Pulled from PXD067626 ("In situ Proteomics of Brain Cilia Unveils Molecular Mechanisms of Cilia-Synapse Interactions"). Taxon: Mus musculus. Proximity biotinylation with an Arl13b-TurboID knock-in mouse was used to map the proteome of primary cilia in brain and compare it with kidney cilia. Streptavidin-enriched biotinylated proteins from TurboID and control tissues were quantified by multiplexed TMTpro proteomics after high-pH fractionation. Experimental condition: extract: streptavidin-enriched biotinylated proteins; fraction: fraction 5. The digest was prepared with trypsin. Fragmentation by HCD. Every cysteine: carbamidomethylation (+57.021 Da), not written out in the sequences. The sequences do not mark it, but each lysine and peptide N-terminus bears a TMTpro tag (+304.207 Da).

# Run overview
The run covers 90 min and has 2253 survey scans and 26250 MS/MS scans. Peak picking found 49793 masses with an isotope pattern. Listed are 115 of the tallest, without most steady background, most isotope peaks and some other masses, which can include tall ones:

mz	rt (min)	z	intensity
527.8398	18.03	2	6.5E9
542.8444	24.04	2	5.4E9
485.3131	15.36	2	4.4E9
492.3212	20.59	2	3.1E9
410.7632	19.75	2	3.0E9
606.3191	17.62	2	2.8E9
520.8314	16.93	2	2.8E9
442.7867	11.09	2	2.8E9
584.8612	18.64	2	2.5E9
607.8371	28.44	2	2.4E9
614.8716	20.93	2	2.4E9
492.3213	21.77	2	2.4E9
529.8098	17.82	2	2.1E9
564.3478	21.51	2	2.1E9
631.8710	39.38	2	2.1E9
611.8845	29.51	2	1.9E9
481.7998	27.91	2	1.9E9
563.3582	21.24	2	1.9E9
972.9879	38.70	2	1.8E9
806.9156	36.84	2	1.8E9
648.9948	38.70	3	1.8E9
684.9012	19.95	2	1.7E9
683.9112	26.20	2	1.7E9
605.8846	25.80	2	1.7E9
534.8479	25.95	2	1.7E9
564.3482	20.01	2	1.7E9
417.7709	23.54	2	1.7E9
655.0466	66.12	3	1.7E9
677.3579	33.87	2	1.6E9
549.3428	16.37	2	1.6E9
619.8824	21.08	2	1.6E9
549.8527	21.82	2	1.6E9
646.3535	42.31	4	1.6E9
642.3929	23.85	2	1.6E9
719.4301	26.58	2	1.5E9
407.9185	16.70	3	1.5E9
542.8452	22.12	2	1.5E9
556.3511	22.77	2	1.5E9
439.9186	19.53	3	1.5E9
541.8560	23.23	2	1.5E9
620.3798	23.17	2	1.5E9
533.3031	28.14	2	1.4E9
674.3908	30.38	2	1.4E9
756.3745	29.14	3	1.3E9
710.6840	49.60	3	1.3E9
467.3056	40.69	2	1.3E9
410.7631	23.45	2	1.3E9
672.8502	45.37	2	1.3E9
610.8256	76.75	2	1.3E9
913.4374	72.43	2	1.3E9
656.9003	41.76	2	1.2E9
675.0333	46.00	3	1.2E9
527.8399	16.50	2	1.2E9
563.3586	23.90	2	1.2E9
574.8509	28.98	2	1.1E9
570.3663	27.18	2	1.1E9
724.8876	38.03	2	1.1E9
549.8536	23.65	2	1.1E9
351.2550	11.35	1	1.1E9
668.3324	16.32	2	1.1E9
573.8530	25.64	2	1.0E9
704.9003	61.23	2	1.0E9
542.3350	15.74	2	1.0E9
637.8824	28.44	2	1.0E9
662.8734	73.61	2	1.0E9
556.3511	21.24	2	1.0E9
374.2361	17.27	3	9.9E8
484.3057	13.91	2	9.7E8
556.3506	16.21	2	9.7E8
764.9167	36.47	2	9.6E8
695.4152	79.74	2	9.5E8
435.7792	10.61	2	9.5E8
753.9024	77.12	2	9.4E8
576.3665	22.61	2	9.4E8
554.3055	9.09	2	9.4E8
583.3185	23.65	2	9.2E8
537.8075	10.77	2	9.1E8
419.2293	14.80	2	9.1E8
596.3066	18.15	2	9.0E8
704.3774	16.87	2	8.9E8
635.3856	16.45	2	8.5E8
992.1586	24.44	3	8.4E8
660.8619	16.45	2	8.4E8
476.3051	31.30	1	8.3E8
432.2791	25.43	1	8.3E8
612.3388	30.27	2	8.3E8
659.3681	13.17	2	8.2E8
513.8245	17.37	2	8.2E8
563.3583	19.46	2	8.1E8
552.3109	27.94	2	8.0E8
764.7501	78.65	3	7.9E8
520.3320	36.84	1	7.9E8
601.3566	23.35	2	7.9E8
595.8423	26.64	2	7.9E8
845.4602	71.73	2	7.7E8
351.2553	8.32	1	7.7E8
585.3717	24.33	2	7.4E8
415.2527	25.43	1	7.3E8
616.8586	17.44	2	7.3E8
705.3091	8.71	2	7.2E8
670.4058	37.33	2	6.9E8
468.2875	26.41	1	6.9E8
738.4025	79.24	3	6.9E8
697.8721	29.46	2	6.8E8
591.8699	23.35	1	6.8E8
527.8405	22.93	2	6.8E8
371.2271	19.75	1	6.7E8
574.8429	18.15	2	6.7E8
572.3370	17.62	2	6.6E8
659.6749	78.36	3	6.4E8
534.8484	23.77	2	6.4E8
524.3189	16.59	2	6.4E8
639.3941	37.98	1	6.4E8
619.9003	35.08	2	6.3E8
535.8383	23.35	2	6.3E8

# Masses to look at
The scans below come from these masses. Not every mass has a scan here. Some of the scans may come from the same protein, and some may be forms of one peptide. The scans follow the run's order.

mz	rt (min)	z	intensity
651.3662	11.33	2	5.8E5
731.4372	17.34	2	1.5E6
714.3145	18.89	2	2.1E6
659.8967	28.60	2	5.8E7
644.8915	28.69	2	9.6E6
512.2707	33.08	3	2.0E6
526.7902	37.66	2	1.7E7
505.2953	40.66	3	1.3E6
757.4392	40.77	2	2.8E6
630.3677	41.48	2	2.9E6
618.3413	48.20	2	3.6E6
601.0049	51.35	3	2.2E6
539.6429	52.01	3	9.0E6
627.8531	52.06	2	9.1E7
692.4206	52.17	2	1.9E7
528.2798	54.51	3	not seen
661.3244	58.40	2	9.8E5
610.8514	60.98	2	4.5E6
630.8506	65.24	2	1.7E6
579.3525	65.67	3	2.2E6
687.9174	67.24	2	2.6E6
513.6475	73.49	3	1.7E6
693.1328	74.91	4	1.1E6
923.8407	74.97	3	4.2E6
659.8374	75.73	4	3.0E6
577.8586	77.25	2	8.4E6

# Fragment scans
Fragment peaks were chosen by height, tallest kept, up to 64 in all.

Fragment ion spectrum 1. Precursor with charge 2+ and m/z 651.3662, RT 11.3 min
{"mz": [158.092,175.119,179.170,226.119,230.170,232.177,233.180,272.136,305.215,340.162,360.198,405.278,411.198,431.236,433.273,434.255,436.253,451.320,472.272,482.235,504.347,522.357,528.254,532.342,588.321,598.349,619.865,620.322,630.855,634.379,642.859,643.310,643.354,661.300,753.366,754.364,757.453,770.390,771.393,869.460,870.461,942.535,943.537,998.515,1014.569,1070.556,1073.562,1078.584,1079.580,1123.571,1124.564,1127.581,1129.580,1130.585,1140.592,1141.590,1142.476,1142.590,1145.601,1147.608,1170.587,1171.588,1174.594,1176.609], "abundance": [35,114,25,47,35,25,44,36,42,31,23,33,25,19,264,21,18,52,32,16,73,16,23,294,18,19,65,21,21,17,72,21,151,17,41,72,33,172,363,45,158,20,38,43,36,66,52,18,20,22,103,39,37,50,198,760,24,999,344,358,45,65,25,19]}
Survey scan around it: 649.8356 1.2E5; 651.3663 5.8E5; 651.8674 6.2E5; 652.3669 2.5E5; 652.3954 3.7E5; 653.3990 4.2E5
Leading candidate: QVPQNAANR 99%
Source protein: Alanine--tRNA ligase, cytoplasmic (Aars1, Q8BGQ7)
Fragment annotation:
158.092: y1-17
175.119: y1
272.136: y2-17
305.215: cleaved tag
340.162: internal PQN
360.198: y3
405.278: a1
411.198: internal PQNA
431.236: y4
433.273: b1
482.235: internal PQNAA
504.347: a2
528.254: y5-17
532.342: b2
642.859: parent-17^2
753.366: y7-17
757.453: b4
770.390: y7
869.460: y8
942.535: b6

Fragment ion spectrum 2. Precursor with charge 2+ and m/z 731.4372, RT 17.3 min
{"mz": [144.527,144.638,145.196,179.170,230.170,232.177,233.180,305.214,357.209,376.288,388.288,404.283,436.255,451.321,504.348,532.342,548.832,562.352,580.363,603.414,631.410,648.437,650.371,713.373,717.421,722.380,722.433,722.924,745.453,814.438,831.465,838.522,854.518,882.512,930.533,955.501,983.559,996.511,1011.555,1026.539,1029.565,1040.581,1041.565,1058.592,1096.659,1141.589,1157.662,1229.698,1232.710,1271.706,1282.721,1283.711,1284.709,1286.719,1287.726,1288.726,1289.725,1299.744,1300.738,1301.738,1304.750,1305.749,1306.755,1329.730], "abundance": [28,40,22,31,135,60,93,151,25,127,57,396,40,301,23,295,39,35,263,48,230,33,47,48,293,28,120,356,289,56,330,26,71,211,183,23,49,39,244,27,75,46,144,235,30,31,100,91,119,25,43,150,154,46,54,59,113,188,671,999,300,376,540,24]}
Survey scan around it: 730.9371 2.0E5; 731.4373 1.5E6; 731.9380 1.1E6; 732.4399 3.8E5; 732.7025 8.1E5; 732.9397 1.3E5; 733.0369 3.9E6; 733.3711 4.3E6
Leading candidate: VQVNHEK 99%
Source protein: Hexokinase-1 (Hk1, P17710)
Fragment annotation:
305.214: cleaved tag
376.288: a1
404.283: b1
451.321: y1
504.348: a2
532.342: b2
562.352: y2-18
580.363: y2
603.414: a3
631.410: b3
717.421: y3
722.433: parent-18^2
722.924: parent-17^2
745.453: b4
814.438: y4-17
831.465: y4
854.518: a5
882.512: b5
930.533: y5
983.559: a6
1011.555: b6
1040.581: y6-18
1041.565: y6-17
1058.592: y6

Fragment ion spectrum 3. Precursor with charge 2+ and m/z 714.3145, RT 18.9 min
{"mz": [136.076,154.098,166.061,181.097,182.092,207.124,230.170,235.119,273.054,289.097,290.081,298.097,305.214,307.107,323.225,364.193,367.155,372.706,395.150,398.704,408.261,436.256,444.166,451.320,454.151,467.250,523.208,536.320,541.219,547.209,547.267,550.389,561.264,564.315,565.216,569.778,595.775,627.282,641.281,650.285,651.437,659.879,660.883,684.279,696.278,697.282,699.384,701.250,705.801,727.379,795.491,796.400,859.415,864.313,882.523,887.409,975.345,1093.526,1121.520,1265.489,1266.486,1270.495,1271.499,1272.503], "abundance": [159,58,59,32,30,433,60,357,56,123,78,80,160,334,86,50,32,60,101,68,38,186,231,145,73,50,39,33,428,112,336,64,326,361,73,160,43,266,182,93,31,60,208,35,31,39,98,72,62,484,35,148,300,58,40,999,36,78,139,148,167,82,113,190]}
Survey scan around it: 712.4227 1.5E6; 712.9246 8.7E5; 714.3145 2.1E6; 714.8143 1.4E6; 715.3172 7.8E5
Leading candidate: MQYCPHCQ 99%
Source protein: Glypican-5 (Gpc5, Q8CAL5)
Fragment annotation:
136.076: Y immonium
207.124: internal PH-28
235.119: internal PH
289.097: y2-18
290.081: y2-17
298.097: internal HC
305.214: cleaved tag
307.107: y2
395.150: internal CPH
408.261: a1
436.256: b1
444.166: y3
523.208: y4-18
536.320: a2
541.219: y4
561.264: b6^2
564.315: b2
641.281: b7^2
699.384: a3
701.250: y5
705.801: parent-17^2
727.379: b3
859.415: a4
864.313: y6
887.409: b4
975.345: y7-17
1093.526: a6
1121.520: b6

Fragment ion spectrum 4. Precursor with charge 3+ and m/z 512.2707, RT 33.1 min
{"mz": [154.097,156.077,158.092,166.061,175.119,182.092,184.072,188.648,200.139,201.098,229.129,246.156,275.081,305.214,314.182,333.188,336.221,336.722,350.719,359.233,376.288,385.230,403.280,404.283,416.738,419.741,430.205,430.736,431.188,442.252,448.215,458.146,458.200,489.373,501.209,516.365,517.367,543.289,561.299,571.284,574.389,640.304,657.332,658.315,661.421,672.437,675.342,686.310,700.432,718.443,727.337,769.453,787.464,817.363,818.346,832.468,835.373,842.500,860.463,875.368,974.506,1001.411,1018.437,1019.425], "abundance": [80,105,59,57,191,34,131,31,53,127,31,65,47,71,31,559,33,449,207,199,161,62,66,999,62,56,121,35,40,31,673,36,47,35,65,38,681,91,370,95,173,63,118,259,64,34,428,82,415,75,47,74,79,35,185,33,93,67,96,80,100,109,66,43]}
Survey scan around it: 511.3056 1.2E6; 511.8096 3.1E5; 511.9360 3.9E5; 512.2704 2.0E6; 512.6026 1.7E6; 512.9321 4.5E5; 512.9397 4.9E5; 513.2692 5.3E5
Leading candidate: VIGS(-h2o)GCNLDSAR 85%; or anything else 15%
Source protein: L-lactate dehydrogenase B chain (Ldhb, P16125) (or a close relative)
Fragment annotation:
158.092: y1-17
166.061: internal GS(-h2o)G-18
175.119: y1
184.072: internal GS(-h2o)G
229.129: y2-17
246.156: y2
275.081: internal CN
305.214: cleaved tag
333.188: y3
376.288: a1
404.283: b1
430.205: y4-18
431.188: y4-17
448.215: y4
489.373: a2
501.209: y10-17^2
517.367: b2
543.289: y5-18
561.299: y5
574.389: b3
657.332: y6-18
658.315: y6-17
672.437: a5
675.342: y6
700.432: b5
817.363: y7-18
818.346: y7-17
832.468: a6
835.373: y7
860.463: b6
875.368: y8-17
974.506: b7
1001.411: y10-17
1018.437: y10

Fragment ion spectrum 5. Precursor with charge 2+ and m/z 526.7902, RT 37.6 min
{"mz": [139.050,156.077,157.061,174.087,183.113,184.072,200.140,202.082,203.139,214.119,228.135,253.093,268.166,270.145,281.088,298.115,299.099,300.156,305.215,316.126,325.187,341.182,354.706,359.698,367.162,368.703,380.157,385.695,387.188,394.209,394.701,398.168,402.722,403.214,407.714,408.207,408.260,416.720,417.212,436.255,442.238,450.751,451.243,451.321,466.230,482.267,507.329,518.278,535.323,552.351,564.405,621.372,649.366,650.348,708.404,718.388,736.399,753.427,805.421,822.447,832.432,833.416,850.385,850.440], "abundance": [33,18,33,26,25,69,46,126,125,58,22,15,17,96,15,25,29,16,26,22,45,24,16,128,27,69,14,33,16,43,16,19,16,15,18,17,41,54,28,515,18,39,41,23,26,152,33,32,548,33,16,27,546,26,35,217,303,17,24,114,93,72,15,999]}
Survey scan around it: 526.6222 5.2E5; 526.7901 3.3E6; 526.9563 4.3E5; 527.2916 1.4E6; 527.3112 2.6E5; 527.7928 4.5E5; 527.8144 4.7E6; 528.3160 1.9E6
Leading candidate: MVNSNLA 95%
Source protein: Pyruvate dehydrogenase E1 component subunit alpha, somatic form, mitochondrial (Pdha1, P35486)
Fragment annotation:
174.087: internal NS-28
184.072: internal NS-18
200.140: internal NL-28
202.082: internal NS
203.139: y2
214.119: internal VN
228.135: internal NL
298.115: internal NSN-18
300.156: y3-17
305.215: cleaved tag
316.126: internal NSN
387.188: y4-17
408.260: a1
436.255: b1
507.329: a2
518.278: parent-17^2
535.323: b2
621.372: a3
649.366: b3
708.404: a4
718.388: b4-18
736.399: b4
822.447: a5
832.432: b5-18
833.416: b5-17
850.440: b5

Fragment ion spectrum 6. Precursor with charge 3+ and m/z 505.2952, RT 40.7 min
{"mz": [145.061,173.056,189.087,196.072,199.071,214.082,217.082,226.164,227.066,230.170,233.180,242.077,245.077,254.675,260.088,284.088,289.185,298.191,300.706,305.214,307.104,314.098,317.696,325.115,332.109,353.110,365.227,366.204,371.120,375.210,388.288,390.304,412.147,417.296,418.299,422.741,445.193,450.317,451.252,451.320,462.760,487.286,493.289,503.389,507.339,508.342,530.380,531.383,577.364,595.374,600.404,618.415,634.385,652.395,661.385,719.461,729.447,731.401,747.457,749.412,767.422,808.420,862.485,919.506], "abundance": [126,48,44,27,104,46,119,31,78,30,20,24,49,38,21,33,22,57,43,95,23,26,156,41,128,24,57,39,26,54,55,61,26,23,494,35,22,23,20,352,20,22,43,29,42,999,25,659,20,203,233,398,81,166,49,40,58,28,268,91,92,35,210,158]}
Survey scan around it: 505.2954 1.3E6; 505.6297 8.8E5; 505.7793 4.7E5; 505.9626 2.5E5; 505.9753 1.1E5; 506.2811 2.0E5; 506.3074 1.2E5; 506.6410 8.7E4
Leading candidate: LLSEDGSGK 99%
Source protein: Hexokinase-1 (Hk1, P17710)
Fragment annotation:
145.061: internal GS
173.056: internal DG
189.087: internal SE-28
199.071: internal SE-18
217.082: internal SE
226.164: y1^2
227.066: internal ED-18
242.077: internal DGS-18
245.077: internal ED
254.675: y2^2
260.088: internal DGS
289.185: y3-18^2
298.191: y3^2
305.214: cleaved tag
314.098: internal SED-18
317.696: y4-18^2
332.109: internal SED
375.210: y5-18^2
390.304: a1
418.299: b1
445.193: internal LSED
451.320: y1
503.389: a2
508.342: y2
531.383: b2
577.364: y3-18
595.374: y3
600.404: b3-18
618.415: b3
634.385: y4-18
652.395: y4
719.461: a4
729.447: b4-18
747.457: b4
749.412: y5-18
767.422: y5
862.485: b5
919.506: b6

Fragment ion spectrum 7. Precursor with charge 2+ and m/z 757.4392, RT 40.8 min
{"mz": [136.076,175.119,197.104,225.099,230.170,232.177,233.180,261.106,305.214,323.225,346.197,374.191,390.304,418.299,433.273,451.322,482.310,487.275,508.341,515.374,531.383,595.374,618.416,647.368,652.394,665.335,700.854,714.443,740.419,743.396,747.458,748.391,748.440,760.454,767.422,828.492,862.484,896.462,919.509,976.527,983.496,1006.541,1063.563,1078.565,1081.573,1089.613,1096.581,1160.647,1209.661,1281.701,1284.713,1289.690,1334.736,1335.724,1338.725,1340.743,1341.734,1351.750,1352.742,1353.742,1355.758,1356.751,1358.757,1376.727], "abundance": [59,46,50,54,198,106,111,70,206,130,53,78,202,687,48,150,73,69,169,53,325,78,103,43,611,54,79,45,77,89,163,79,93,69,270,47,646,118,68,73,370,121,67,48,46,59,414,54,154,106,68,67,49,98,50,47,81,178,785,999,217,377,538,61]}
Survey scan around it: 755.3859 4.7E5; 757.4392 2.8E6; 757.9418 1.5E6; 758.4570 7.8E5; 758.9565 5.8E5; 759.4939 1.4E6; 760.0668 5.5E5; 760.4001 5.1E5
Same neutral mass as scan 6, in a different charge state and at about the same time. Recurring here: scan 6's b4, b5, b6, y1, y2, y3, y4 and y5.
Leading candidate: LLSEDGSGK 99%
Source protein: Hexokinase-1 (Hk1, P17710)
Fragment annotation:
305.214: cleaved tag
390.304: a1
418.299: b1
451.322: y1
508.341: y2
531.383: b2
595.374: y3
618.416: b3
652.394: y4
747.458: b4
748.440: parent-18^2
767.422: y5
862.484: b5
896.462: y6
919.509: b6
983.496: y7
1006.541: b7
1063.563: b8
1078.565: y8-18
1096.581: y8

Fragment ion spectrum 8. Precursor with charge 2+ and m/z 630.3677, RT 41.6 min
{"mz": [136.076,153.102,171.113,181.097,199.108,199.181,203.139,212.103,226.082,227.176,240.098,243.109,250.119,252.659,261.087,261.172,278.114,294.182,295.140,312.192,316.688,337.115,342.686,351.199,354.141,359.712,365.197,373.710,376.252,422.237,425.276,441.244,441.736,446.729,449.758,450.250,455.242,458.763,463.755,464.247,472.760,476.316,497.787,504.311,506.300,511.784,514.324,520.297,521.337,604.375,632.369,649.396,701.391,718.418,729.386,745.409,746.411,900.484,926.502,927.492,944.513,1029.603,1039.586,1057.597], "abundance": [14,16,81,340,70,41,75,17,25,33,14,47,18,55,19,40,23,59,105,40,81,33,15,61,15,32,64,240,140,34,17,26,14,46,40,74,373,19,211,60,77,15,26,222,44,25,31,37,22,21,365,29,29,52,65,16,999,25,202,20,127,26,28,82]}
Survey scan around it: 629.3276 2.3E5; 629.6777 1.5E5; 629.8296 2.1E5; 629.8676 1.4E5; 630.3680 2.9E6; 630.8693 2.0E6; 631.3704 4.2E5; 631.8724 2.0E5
Leading candidate: AQQNPTLLA 99%
Source protein: Dystrobrevin alpha (Dtna, Q9D2N4)
Fragment annotation:
171.113: internal PT-28
181.097: internal PT-18
199.108: internal PT
199.181: internal LL-28
203.139: y2
212.103: internal NP
227.176: internal LL
243.109: internal QN
294.182: internal PTL-18
312.192: internal PTL
376.252: b1
425.276: internal PTLL
476.316: a2
504.311: b2
514.324: y5
604.375: a3
632.369: b3
718.418: a4
729.386: b4-17
746.411: b4
926.502: b6-18
927.492: b6-17
944.513: b6
1029.603: a7
1039.586: b7-18
1057.597: b7

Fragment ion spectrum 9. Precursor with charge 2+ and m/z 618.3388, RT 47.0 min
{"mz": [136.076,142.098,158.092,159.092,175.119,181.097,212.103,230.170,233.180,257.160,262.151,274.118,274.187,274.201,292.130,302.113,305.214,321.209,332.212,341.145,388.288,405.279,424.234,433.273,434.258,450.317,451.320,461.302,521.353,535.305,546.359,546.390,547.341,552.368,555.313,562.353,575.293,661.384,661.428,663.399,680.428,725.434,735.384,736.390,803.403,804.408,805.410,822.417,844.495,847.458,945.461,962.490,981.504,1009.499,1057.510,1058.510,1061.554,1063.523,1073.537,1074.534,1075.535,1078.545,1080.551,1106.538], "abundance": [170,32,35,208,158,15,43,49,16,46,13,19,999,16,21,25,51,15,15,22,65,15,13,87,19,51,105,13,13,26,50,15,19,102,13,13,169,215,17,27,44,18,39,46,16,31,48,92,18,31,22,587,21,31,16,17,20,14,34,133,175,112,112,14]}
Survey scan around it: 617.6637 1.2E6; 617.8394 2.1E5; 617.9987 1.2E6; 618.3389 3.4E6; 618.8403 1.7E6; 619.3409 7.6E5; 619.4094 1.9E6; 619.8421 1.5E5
Leading candidate: QLDWDVR 99%
Source protein: Ceramide synthase 6 (Cers6, Q8C172)
Fragment annotation:
158.092: y1-17
159.092: W immonium
175.119: y1
257.160: y2-17
274.118: internal DW-28
274.187: y2
302.113: internal DW
305.214: cleaved tag
405.279: a1
433.273: b1
546.359: b2
575.293: y4
661.384: b3
803.403: y6
847.458: b4
945.461: b5-17
962.490: b5
1061.554: b6

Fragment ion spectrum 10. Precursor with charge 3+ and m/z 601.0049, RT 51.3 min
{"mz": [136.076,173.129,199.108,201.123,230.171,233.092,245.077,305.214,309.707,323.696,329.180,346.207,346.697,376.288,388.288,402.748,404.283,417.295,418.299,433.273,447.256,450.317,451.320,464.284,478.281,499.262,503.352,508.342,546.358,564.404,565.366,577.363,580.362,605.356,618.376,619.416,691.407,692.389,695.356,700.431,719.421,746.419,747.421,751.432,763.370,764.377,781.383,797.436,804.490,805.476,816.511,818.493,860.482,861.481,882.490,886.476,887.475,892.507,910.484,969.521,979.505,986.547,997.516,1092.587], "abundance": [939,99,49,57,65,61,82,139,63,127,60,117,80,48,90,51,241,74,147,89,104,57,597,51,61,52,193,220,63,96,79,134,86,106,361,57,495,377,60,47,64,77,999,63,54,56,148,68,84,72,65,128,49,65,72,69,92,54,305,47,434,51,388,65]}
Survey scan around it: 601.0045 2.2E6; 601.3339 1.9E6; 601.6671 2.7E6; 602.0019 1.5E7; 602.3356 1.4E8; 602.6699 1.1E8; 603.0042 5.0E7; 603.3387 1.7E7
Leading candidate: VVDEYSLNS(-h2o)GK 90%
Source protein: Hexokinase-1 (Hk1, P17710)
Fragment annotation:
136.076: Y immonium
173.129: internal SL-28
201.123: internal SL
245.077: internal DE
305.214: cleaved tag
346.207: y4^2
376.288: a1
402.748: y5^2
404.283: b1
451.320: y1
503.352: b2
508.342: y2
577.363: y3
618.376: b3
691.407: y4
719.421: a4
747.421: b4
804.490: y5
882.490: a5
910.484: b5
969.521: a6
979.505: b6-18
997.516: b6
1092.587: b7-18

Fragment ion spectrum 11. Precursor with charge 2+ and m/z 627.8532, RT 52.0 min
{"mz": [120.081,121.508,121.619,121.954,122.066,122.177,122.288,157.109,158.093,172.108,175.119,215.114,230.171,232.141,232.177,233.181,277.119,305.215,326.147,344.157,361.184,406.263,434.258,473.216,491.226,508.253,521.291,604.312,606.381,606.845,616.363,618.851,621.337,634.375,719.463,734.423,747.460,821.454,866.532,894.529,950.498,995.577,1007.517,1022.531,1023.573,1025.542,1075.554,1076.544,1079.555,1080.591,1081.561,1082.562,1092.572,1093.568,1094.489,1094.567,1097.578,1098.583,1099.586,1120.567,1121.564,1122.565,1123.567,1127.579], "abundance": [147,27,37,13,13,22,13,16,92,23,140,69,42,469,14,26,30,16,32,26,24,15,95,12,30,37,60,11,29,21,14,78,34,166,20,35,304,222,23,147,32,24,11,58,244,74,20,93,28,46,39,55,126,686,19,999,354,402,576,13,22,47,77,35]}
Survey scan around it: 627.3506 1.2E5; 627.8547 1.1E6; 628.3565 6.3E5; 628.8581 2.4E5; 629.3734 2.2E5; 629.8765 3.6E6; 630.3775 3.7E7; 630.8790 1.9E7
Leading candidate: ESLLFEGR 99%
Source protein: Hexokinase-1 (Hk1, P17710)
Fragment annotation:
120.081: F immonium
157.109: y1-18
158.093: y1-17
175.119: y1
215.114: y2-17
232.141: y2
305.215: cleaved tag
344.157: y3-17
361.184: y3
406.263: a1
434.258: b1
491.226: y4-17
508.253: y4
521.291: b2
604.312: y5-17
606.381: a3
616.363: b3-18
618.851: parent-18^2
621.337: y5
634.375: b3
719.463: a4
734.423: y6
747.460: b4
821.454: y7
866.532: a5
894.529: b5
995.577: a6
1023.573: b6
1080.591: b7

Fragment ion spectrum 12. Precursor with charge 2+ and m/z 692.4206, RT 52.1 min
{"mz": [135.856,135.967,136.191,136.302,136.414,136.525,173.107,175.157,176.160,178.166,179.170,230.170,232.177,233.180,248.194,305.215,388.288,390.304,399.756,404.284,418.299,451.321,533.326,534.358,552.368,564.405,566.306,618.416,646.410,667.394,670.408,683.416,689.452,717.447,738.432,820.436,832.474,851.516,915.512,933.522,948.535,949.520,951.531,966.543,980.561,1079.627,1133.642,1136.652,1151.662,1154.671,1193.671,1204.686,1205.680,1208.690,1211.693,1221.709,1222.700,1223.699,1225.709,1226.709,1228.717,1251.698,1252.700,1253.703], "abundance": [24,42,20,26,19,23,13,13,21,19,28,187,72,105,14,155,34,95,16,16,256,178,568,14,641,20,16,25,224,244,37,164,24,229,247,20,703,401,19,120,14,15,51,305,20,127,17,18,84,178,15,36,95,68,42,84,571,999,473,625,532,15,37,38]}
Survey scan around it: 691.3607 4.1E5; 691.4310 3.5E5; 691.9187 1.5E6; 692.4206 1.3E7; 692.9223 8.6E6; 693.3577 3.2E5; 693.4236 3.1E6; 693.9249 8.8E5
Leading candidate: LDLADTK 99%
Source protein: Retinol dehydrogenase 11 (Rdh11, Q9QYF1)
Fragment annotation:
305.215: cleaved tag
390.304: a1
418.299: b1
451.321: y1
533.326: b2
534.358: y2-18
552.368: y2
618.416: a3
646.410: b3
667.394: y3
683.416: parent-18^2
689.452: a4
717.447: b4
738.432: y4
832.474: b5
851.516: y5
915.512: b6-18
933.522: b6
948.535: y6-18
949.520: y6-17
966.543: y6

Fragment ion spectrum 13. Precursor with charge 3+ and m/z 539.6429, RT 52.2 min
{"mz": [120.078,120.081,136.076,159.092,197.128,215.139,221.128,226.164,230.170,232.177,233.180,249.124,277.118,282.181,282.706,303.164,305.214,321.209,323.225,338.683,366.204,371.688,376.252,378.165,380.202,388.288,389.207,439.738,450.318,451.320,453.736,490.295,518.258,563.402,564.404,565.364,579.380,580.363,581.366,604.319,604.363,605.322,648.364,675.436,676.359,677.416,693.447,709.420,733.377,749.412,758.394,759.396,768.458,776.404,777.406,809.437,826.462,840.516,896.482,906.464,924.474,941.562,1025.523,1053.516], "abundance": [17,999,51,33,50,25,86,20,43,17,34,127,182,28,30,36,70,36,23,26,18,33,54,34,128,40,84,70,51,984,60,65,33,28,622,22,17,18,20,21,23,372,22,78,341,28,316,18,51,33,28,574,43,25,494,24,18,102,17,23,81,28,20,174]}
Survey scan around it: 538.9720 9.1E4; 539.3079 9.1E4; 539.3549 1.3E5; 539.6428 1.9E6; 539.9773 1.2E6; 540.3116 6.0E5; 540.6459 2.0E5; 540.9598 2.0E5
Leading candidate: ANDATFEIK 99%
Source protein: Pyruvate dehydrogenase E1 component subunit alpha, somatic form, mitochondrial (Pdha1, P35486)
Fragment annotation:
120.081: F immonium
221.128: internal TF-28
226.164: y1^2
249.124: internal TF
277.118: internal FE
282.706: y2^2
305.214: cleaved tag
376.252: b1
378.165: internal TFE
451.320: y1
490.295: b2
564.404: y2
605.322: b3
648.364: a4
675.436: y3-18
676.359: b4
693.447: y3
749.412: a5
759.396: b5-18
777.406: b5
840.516: y4
896.482: a6
906.464: b6-18
924.474: b6
941.562: y5
1025.523: a7
1053.516: b7

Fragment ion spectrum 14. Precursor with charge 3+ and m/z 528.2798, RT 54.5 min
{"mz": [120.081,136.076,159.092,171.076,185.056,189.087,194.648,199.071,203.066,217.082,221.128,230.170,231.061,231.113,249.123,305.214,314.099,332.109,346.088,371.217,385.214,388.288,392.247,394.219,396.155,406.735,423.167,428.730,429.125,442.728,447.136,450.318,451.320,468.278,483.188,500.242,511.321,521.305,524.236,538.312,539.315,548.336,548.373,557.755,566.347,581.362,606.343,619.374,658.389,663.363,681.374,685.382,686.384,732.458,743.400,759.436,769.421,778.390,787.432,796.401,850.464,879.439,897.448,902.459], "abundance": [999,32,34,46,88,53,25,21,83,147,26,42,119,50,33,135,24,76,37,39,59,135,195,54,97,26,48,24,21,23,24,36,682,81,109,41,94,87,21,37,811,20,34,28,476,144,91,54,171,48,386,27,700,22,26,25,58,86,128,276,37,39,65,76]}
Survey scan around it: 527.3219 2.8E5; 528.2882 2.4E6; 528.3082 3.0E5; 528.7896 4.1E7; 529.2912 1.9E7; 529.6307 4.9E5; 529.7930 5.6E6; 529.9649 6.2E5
Leading candidate: SFFTDDDK 99%
Source protein: Rho GDP-dissociation inhibitor 2 (Arhgdib, Q61599)
Fragment annotation:
120.081: F immonium
189.087: internal TD-28
199.071: internal TD-18
203.066: internal DD-28
217.082: internal TD
221.128: internal FT-28
231.061: internal DD
231.113: internal FT-18
249.123: internal FT
305.214: cleaved tag
314.099: internal TDD-18
332.109: internal TDD
346.088: internal DDD
392.247: b1
447.136: internal TDDD
451.320: y1
511.321: a2
521.305: b2-18
539.315: b2
548.336: y2-18
566.347: y2
658.389: a3
663.363: y3-18
681.374: y3
686.384: b3
759.436: a4
769.421: b4-18
778.390: y4-18
787.432: b4
796.401: y4
879.439: y5-18
897.448: y5
902.459: b5

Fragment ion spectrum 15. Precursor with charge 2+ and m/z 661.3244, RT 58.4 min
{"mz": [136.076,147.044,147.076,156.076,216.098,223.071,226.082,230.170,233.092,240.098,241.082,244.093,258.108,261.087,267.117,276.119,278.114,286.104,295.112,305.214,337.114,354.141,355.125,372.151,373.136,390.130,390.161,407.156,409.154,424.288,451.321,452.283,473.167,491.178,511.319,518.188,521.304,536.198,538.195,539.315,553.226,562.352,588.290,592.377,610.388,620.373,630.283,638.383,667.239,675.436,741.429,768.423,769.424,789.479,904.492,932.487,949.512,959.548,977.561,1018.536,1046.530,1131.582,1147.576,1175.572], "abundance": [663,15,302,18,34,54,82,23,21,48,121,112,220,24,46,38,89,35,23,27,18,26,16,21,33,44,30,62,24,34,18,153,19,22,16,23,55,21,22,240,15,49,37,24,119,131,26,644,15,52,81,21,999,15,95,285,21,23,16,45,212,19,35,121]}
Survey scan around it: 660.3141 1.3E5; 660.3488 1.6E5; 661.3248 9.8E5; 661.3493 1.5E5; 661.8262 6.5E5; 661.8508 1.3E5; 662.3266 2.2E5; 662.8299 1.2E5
Leading candidate: FSVMYNEQ 99%
Source protein: UbiE1 (Tmt1a, Q1XG79)
Fragment annotation:
136.076: Y immonium
147.076: y1
216.098: internal NE-28
226.082: internal NE-18
244.093: internal NE
258.108: y2-18
267.117: internal MY-28
276.119: y2
278.114: internal YN
295.112: internal MY
305.214: cleaved tag
372.151: y3-18
373.136: y3-17
390.161: y3
407.156: internal YNE
409.154: internal MYN
424.288: a1
452.283: b1
511.319: a2
521.304: b2-18
536.198: y4-17
538.195: internal MYNE
539.315: b2
553.226: y4
610.388: a3
620.373: b3-18
638.383: b3
667.239: y5-17
741.429: a4
769.424: b4
904.492: a5
932.487: b5
1018.536: a6
1046.530: b6
1147.576: a7
1175.572: b7

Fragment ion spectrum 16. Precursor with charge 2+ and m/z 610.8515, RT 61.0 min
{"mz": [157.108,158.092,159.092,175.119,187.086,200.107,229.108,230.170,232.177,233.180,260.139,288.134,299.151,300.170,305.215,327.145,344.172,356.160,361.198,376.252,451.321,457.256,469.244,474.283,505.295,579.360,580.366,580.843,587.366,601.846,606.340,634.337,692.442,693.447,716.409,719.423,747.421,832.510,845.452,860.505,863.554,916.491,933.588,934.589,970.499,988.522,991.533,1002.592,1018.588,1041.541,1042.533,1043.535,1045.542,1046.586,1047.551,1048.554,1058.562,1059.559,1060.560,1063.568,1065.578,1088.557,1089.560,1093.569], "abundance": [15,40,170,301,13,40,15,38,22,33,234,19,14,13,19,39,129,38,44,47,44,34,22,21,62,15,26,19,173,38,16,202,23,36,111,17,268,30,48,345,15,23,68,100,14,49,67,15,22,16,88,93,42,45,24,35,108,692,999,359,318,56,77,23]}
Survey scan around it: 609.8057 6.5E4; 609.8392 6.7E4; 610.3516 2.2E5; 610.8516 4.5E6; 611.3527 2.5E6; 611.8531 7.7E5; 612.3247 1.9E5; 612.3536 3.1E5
Leading candidate: AEELLWR 90%; or AEEIIWR 10%
I/L variants: identical fragment masses.
Source protein: Nonsense-mediated mRNA decay factor SMG5 (Smg5, Q6ZPY2) (or a close relative)
Fragment annotation under the best match:
157.108: y1-18
158.092: y1-17
159.092: W immonium
175.119: y1
305.215: cleaved tag
344.172: y2-17
361.198: y2
376.252: b1
457.256: y3-17
474.283: y3
505.295: b2
587.366: y4
601.846: parent-18^2
606.340: a3
634.337: b3
716.409: y5
719.423: a4
747.421: b4
832.510: a5
845.452: y6
860.505: b5
1018.588: a6
1046.586: b6

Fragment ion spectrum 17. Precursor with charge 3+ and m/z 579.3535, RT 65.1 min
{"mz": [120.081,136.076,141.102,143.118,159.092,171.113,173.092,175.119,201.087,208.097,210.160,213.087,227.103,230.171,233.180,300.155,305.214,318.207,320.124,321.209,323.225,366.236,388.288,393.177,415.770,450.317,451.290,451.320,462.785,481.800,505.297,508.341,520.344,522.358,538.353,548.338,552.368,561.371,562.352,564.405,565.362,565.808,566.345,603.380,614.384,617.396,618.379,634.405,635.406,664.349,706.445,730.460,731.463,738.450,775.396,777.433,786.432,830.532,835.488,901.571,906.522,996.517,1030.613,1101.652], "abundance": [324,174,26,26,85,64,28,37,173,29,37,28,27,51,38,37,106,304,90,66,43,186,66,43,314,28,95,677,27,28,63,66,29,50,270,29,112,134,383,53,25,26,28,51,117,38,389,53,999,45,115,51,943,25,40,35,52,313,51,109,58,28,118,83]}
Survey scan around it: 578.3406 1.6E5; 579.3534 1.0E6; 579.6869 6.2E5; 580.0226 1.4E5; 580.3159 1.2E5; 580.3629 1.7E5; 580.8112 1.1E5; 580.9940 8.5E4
Leading candidate: AELLVAEAPSK 99%
Source protein: Basement membrane-specific heparan sulfate proteoglycan core protein (Hspg2, Q05793)
Fragment annotation:
143.118: internal VA-28
171.113: internal VA
173.092: internal AE-28
201.087: internal AE
300.155: internal VAE
305.214: cleaved tag
318.207: y3^2
451.320: y1
505.297: b2
520.344: y2-18
538.353: y2
617.396: y3-18
618.379: b3
635.406: y3
706.445: y4
731.463: b4
830.532: b5
835.488: y5
901.571: b6
906.522: y6
1030.613: b7
1101.652: b8

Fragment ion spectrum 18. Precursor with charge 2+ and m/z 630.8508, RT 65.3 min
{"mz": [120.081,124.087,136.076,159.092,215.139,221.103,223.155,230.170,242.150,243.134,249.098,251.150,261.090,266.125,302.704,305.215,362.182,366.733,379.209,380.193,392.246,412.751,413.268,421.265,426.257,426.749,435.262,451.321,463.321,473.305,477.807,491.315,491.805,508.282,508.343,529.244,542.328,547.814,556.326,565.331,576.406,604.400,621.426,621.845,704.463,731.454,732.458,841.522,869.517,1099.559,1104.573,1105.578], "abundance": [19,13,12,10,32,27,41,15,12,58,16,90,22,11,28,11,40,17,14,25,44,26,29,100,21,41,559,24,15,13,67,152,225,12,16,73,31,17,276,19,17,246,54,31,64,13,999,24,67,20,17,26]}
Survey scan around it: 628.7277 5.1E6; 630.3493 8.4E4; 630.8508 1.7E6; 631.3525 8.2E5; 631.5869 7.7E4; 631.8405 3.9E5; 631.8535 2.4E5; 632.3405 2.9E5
Leading candidate: SVLQHLEM 99%
Source protein: Kinesin heavy chain isoform 5C (Kif5c, P28738)
Fragment annotation:
215.139: internal LE-28
223.155: internal HL-28
242.150: internal LQ
243.134: internal LE
251.150: internal HL
261.090: y2-18
266.125: internal QH
305.215: cleaved tag
362.182: internal HLE-18
379.209: internal LQH
380.193: internal HLE
392.246: b1
426.257: b5-18^2
426.749: b5-17^2
435.262: b5^2
463.321: a2
473.305: b2-18
491.315: b2
491.805: b6^2
529.244: y4
547.814: b7-17^2
556.326: b7^2
576.406: a3
604.400: b3
621.845: parent-18^2
704.463: a4
732.458: b4
841.522: a5
869.517: b5

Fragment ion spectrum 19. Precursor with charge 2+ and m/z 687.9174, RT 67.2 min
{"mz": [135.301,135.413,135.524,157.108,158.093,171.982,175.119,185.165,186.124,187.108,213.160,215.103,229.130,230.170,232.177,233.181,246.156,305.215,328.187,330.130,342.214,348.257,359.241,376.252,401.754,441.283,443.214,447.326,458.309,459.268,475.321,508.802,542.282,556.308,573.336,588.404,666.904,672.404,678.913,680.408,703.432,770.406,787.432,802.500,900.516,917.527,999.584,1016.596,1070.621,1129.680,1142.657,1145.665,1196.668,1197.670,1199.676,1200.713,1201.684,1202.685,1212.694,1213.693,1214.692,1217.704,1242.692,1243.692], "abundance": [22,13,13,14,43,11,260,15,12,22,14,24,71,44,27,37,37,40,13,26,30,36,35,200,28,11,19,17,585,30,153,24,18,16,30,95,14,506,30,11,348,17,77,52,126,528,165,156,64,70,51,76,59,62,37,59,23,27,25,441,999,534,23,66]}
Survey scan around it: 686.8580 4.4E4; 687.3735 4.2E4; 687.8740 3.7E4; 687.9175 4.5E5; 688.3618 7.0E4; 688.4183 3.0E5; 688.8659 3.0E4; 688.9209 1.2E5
Leading candidate: AVIDVDVIAR 99%
Source protein: Dephospho-CoA kinase domain-containing protein (Dcakd, Q8BHC4)
Fragment annotation:
157.108: y1-18
158.093: y1-17
175.119: y1
185.165: internal VI-28
187.108: internal DV-28
213.160: internal VI
215.103: internal DV
229.130: y2-17
246.156: y2
305.215: cleaved tag
328.187: internal VID
330.130: internal DVD
342.214: y3-17
348.257: a1
359.241: y3
376.252: b1
441.283: y4-17
443.214: internal IDVD
447.326: a2
458.309: y4
475.321: b2
556.308: y5-17
573.336: y5
588.404: b3
672.404: y6
678.913: parent-18^2
703.432: b4
770.406: y7-17
787.432: y7
802.500: b5
900.516: y8
917.527: b6
999.584: y9
1016.596: b7
1129.680: b8
1200.713: b9

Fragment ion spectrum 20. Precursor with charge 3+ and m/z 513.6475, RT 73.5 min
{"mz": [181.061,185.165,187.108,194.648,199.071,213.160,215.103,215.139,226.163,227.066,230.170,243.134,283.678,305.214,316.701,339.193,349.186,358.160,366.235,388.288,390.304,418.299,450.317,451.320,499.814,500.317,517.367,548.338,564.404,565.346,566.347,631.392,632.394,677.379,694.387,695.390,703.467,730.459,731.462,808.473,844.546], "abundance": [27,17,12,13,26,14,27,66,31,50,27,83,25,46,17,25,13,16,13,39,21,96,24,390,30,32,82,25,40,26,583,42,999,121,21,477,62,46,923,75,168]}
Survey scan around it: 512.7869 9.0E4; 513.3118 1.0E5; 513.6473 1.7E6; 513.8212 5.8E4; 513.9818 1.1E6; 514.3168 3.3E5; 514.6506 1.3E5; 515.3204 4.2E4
Leading candidate: LVDVLEDK 99%
Source protein: L-lactate dehydrogenase B chain (Ldhb, P16125)
Fragment annotation:
185.165: internal VL-28
187.108: internal VD-28
213.160: internal VL
215.103: internal VD
215.139: internal LE-28
226.163: y1^2
243.134: internal LE
283.678: y2^2
305.214: cleaved tag
339.193: y3-18^2
358.160: internal LED
390.304: a1
418.299: b1
451.320: y1
517.367: b2
548.338: y2-18
566.347: y2
632.394: b3
677.379: y3-18
695.390: y3
703.467: a4
731.462: b4
808.473: y4
844.546: b5

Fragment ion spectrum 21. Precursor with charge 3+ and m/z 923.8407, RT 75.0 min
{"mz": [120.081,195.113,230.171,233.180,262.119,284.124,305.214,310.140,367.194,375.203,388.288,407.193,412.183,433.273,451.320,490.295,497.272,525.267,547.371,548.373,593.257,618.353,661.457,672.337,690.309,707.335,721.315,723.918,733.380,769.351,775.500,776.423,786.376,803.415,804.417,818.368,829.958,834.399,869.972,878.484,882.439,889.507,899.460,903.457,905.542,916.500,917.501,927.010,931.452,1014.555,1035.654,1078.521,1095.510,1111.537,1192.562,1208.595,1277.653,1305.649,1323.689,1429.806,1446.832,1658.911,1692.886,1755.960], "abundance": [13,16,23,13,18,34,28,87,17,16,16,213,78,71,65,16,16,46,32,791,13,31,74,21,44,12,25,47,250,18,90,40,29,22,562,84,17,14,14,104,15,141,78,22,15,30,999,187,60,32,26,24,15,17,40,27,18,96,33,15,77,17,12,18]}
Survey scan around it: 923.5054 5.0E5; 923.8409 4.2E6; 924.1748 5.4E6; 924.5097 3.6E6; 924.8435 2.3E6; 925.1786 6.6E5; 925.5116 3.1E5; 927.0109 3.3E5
Leading candidate: QGQDAIPPPDPGEQIFNLPK 99%
Source protein: Microtubule-associated protein RP/EB family member 2 (Mapre2, Q8R001)
Fragment annotation:
120.081: F immonium
195.113: internal PP
262.119: internal FN
284.124: internal PGE
305.214: cleaved tag
310.140: internal PPD
375.203: internal IFN
407.193: internal PPPD
412.183: internal PGEQ
433.273: b1
451.320: y1
490.295: b2
525.267: internal PGEQI
548.373: y2
593.257: internal PPDPGE
618.353: b3
661.457: y3
672.337: internal PGEQIF
723.918: y10^2
733.380: b4
775.500: y4
776.423: a5
804.417: b5
829.958: y12^2
869.972: y13-17^2
878.484: y13^2
889.507: a6
905.542: y5-17
917.501: b6
927.010: y14^2
1014.555: b7
1035.654: y6
1323.689: b10
1429.806: y10-17
1446.832: y10
1658.911: y12
1755.960: y13

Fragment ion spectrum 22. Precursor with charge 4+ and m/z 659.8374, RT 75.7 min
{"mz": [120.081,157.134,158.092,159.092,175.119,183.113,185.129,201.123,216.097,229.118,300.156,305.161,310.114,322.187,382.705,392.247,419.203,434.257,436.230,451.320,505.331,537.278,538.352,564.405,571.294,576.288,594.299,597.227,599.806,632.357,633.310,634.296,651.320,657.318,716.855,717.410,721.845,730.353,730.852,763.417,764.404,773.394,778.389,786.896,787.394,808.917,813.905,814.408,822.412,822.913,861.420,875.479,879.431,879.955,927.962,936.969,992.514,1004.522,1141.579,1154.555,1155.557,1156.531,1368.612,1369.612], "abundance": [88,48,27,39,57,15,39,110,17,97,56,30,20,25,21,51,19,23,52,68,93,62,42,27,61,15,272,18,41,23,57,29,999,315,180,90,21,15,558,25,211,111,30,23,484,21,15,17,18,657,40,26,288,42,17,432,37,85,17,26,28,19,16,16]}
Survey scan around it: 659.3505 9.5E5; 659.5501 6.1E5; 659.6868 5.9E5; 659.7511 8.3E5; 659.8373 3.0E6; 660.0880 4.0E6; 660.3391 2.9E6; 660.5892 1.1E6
Leading candidate: SIPDGTEHGDFLALDLGGTNFR 99%
Source protein: Hexokinase-1 (Hk1, P17710)
Fragment annotation:
120.081: F immonium
157.134: internal LA-28
158.092: y1-17
175.119: y1
185.129: internal LA
201.123: internal LD-28
216.097: internal TN
229.118: internal LD
300.156: internal ALD
305.161: y2-17
310.114: internal HGD
322.187: y2
382.705: y7^2
392.247: b1
419.203: y3-17
436.230: y3
505.331: b2
537.278: y4
571.294: b8^2
576.288: y5-18
594.299: y5
599.806: b9^2
633.310: y6-18
634.296: y6-17
651.320: y6
657.318: b10^2
717.410: b4
721.845: b11-18^2
730.852: b11^2
764.404: y7
778.389: b12-18^2
787.394: b12^2
813.905: b13-18^2
814.408: b13-18^2 M+1
822.913: b13^2
861.420: y8-18
875.479: b6
879.431: y8
927.962: b15-18^2
936.969: b15^2
992.514: y9
1004.522: b7
1141.579: b8

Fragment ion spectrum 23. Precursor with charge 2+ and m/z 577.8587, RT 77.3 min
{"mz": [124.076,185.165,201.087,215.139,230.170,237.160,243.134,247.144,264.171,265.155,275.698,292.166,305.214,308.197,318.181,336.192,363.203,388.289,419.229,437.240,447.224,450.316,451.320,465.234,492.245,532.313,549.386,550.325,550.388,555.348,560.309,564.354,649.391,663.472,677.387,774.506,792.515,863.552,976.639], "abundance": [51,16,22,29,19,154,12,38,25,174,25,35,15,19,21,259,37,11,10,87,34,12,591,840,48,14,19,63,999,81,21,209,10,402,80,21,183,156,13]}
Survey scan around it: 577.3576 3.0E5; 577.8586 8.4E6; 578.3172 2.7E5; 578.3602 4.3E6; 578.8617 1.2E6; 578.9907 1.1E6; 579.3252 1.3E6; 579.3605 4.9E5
Leading candidate: unknown

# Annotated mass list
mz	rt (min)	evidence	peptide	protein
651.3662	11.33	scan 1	QVPQNAANR	Aars1
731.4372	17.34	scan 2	VQVNHEK	Hk1
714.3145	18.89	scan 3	MQYCPHCQ	Gpc5
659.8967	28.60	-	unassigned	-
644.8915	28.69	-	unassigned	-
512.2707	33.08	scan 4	VIGS(-h2o)GCNLDSAR	Ldhb (or a close relative)
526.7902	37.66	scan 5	MVNSNLA	Pdha1
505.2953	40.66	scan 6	LLSEDGSGK	Hk1
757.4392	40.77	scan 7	LLSEDGSGK	Hk1
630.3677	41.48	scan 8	AQQNPTLLA	Dtna
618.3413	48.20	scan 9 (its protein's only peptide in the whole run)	QLDWDVR	Cers6 (rests on one peptide)
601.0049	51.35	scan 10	VVDEYSLNS(-h2o)GK	Hk1
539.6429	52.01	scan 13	ANDATFEIK	Pdha1
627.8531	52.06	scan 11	ESLLFEGR	Hk1
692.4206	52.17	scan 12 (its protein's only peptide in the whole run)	LDLADTK	Rdh11 (rests on one peptide)
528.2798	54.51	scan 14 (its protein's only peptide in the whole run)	SFFTDDDK	Arhgdib (rests on one peptide)
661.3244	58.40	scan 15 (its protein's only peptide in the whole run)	FSVMYNEQ	Tmt1a (rests on one peptide)
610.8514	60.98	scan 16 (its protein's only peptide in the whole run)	AEELLWR	Smg5 (or a close relative) (rests on one peptide)
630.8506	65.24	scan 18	SVLQHLEM	Kif5c
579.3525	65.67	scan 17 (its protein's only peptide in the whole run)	AELLVAEAPSK	Hspg2 (rests on one peptide)
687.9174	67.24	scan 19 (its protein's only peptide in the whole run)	AVIDVDVIAR	Dcakd (rests on one peptide)
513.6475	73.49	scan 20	LVDVLEDK	Ldhb
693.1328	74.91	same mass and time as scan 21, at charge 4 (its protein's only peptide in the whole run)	QGQDAIPPPDPGEQIFNLPK	Mapre2 (rests on one peptide)
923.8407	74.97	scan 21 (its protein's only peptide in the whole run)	QGQDAIPPPDPGEQIFNLPK	Mapre2 (rests on one peptide)
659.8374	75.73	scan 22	SIPDGTEHGDFLALDLGGTNFR	Hk1
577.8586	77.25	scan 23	unassigned	-

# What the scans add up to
- Scans 2, 6, 7, 10, 11 and 22: 5 peptides of Hexokinase-1 (Hk1, P17710). These scans cover residues 151-157, 372-379, 574-595, 784-794 and 947-955 of its 974 residues.
- Scans 4 and 20: 2 peptides of L-lactate dehydrogenase B chain (Ldhb, P16125). These scans cover residues 51-58 and 159-170 of its 334 residues. 1 of the peptides could also come from a close relative.
- Scans 5 and 13: 2 peptides of Pyruvate dehydrogenase E1 component subunit alpha, somatic form, mitochondrial (Pdha1, P35486). These scans cover residues 31-39 and 324-330 of its 390 residues.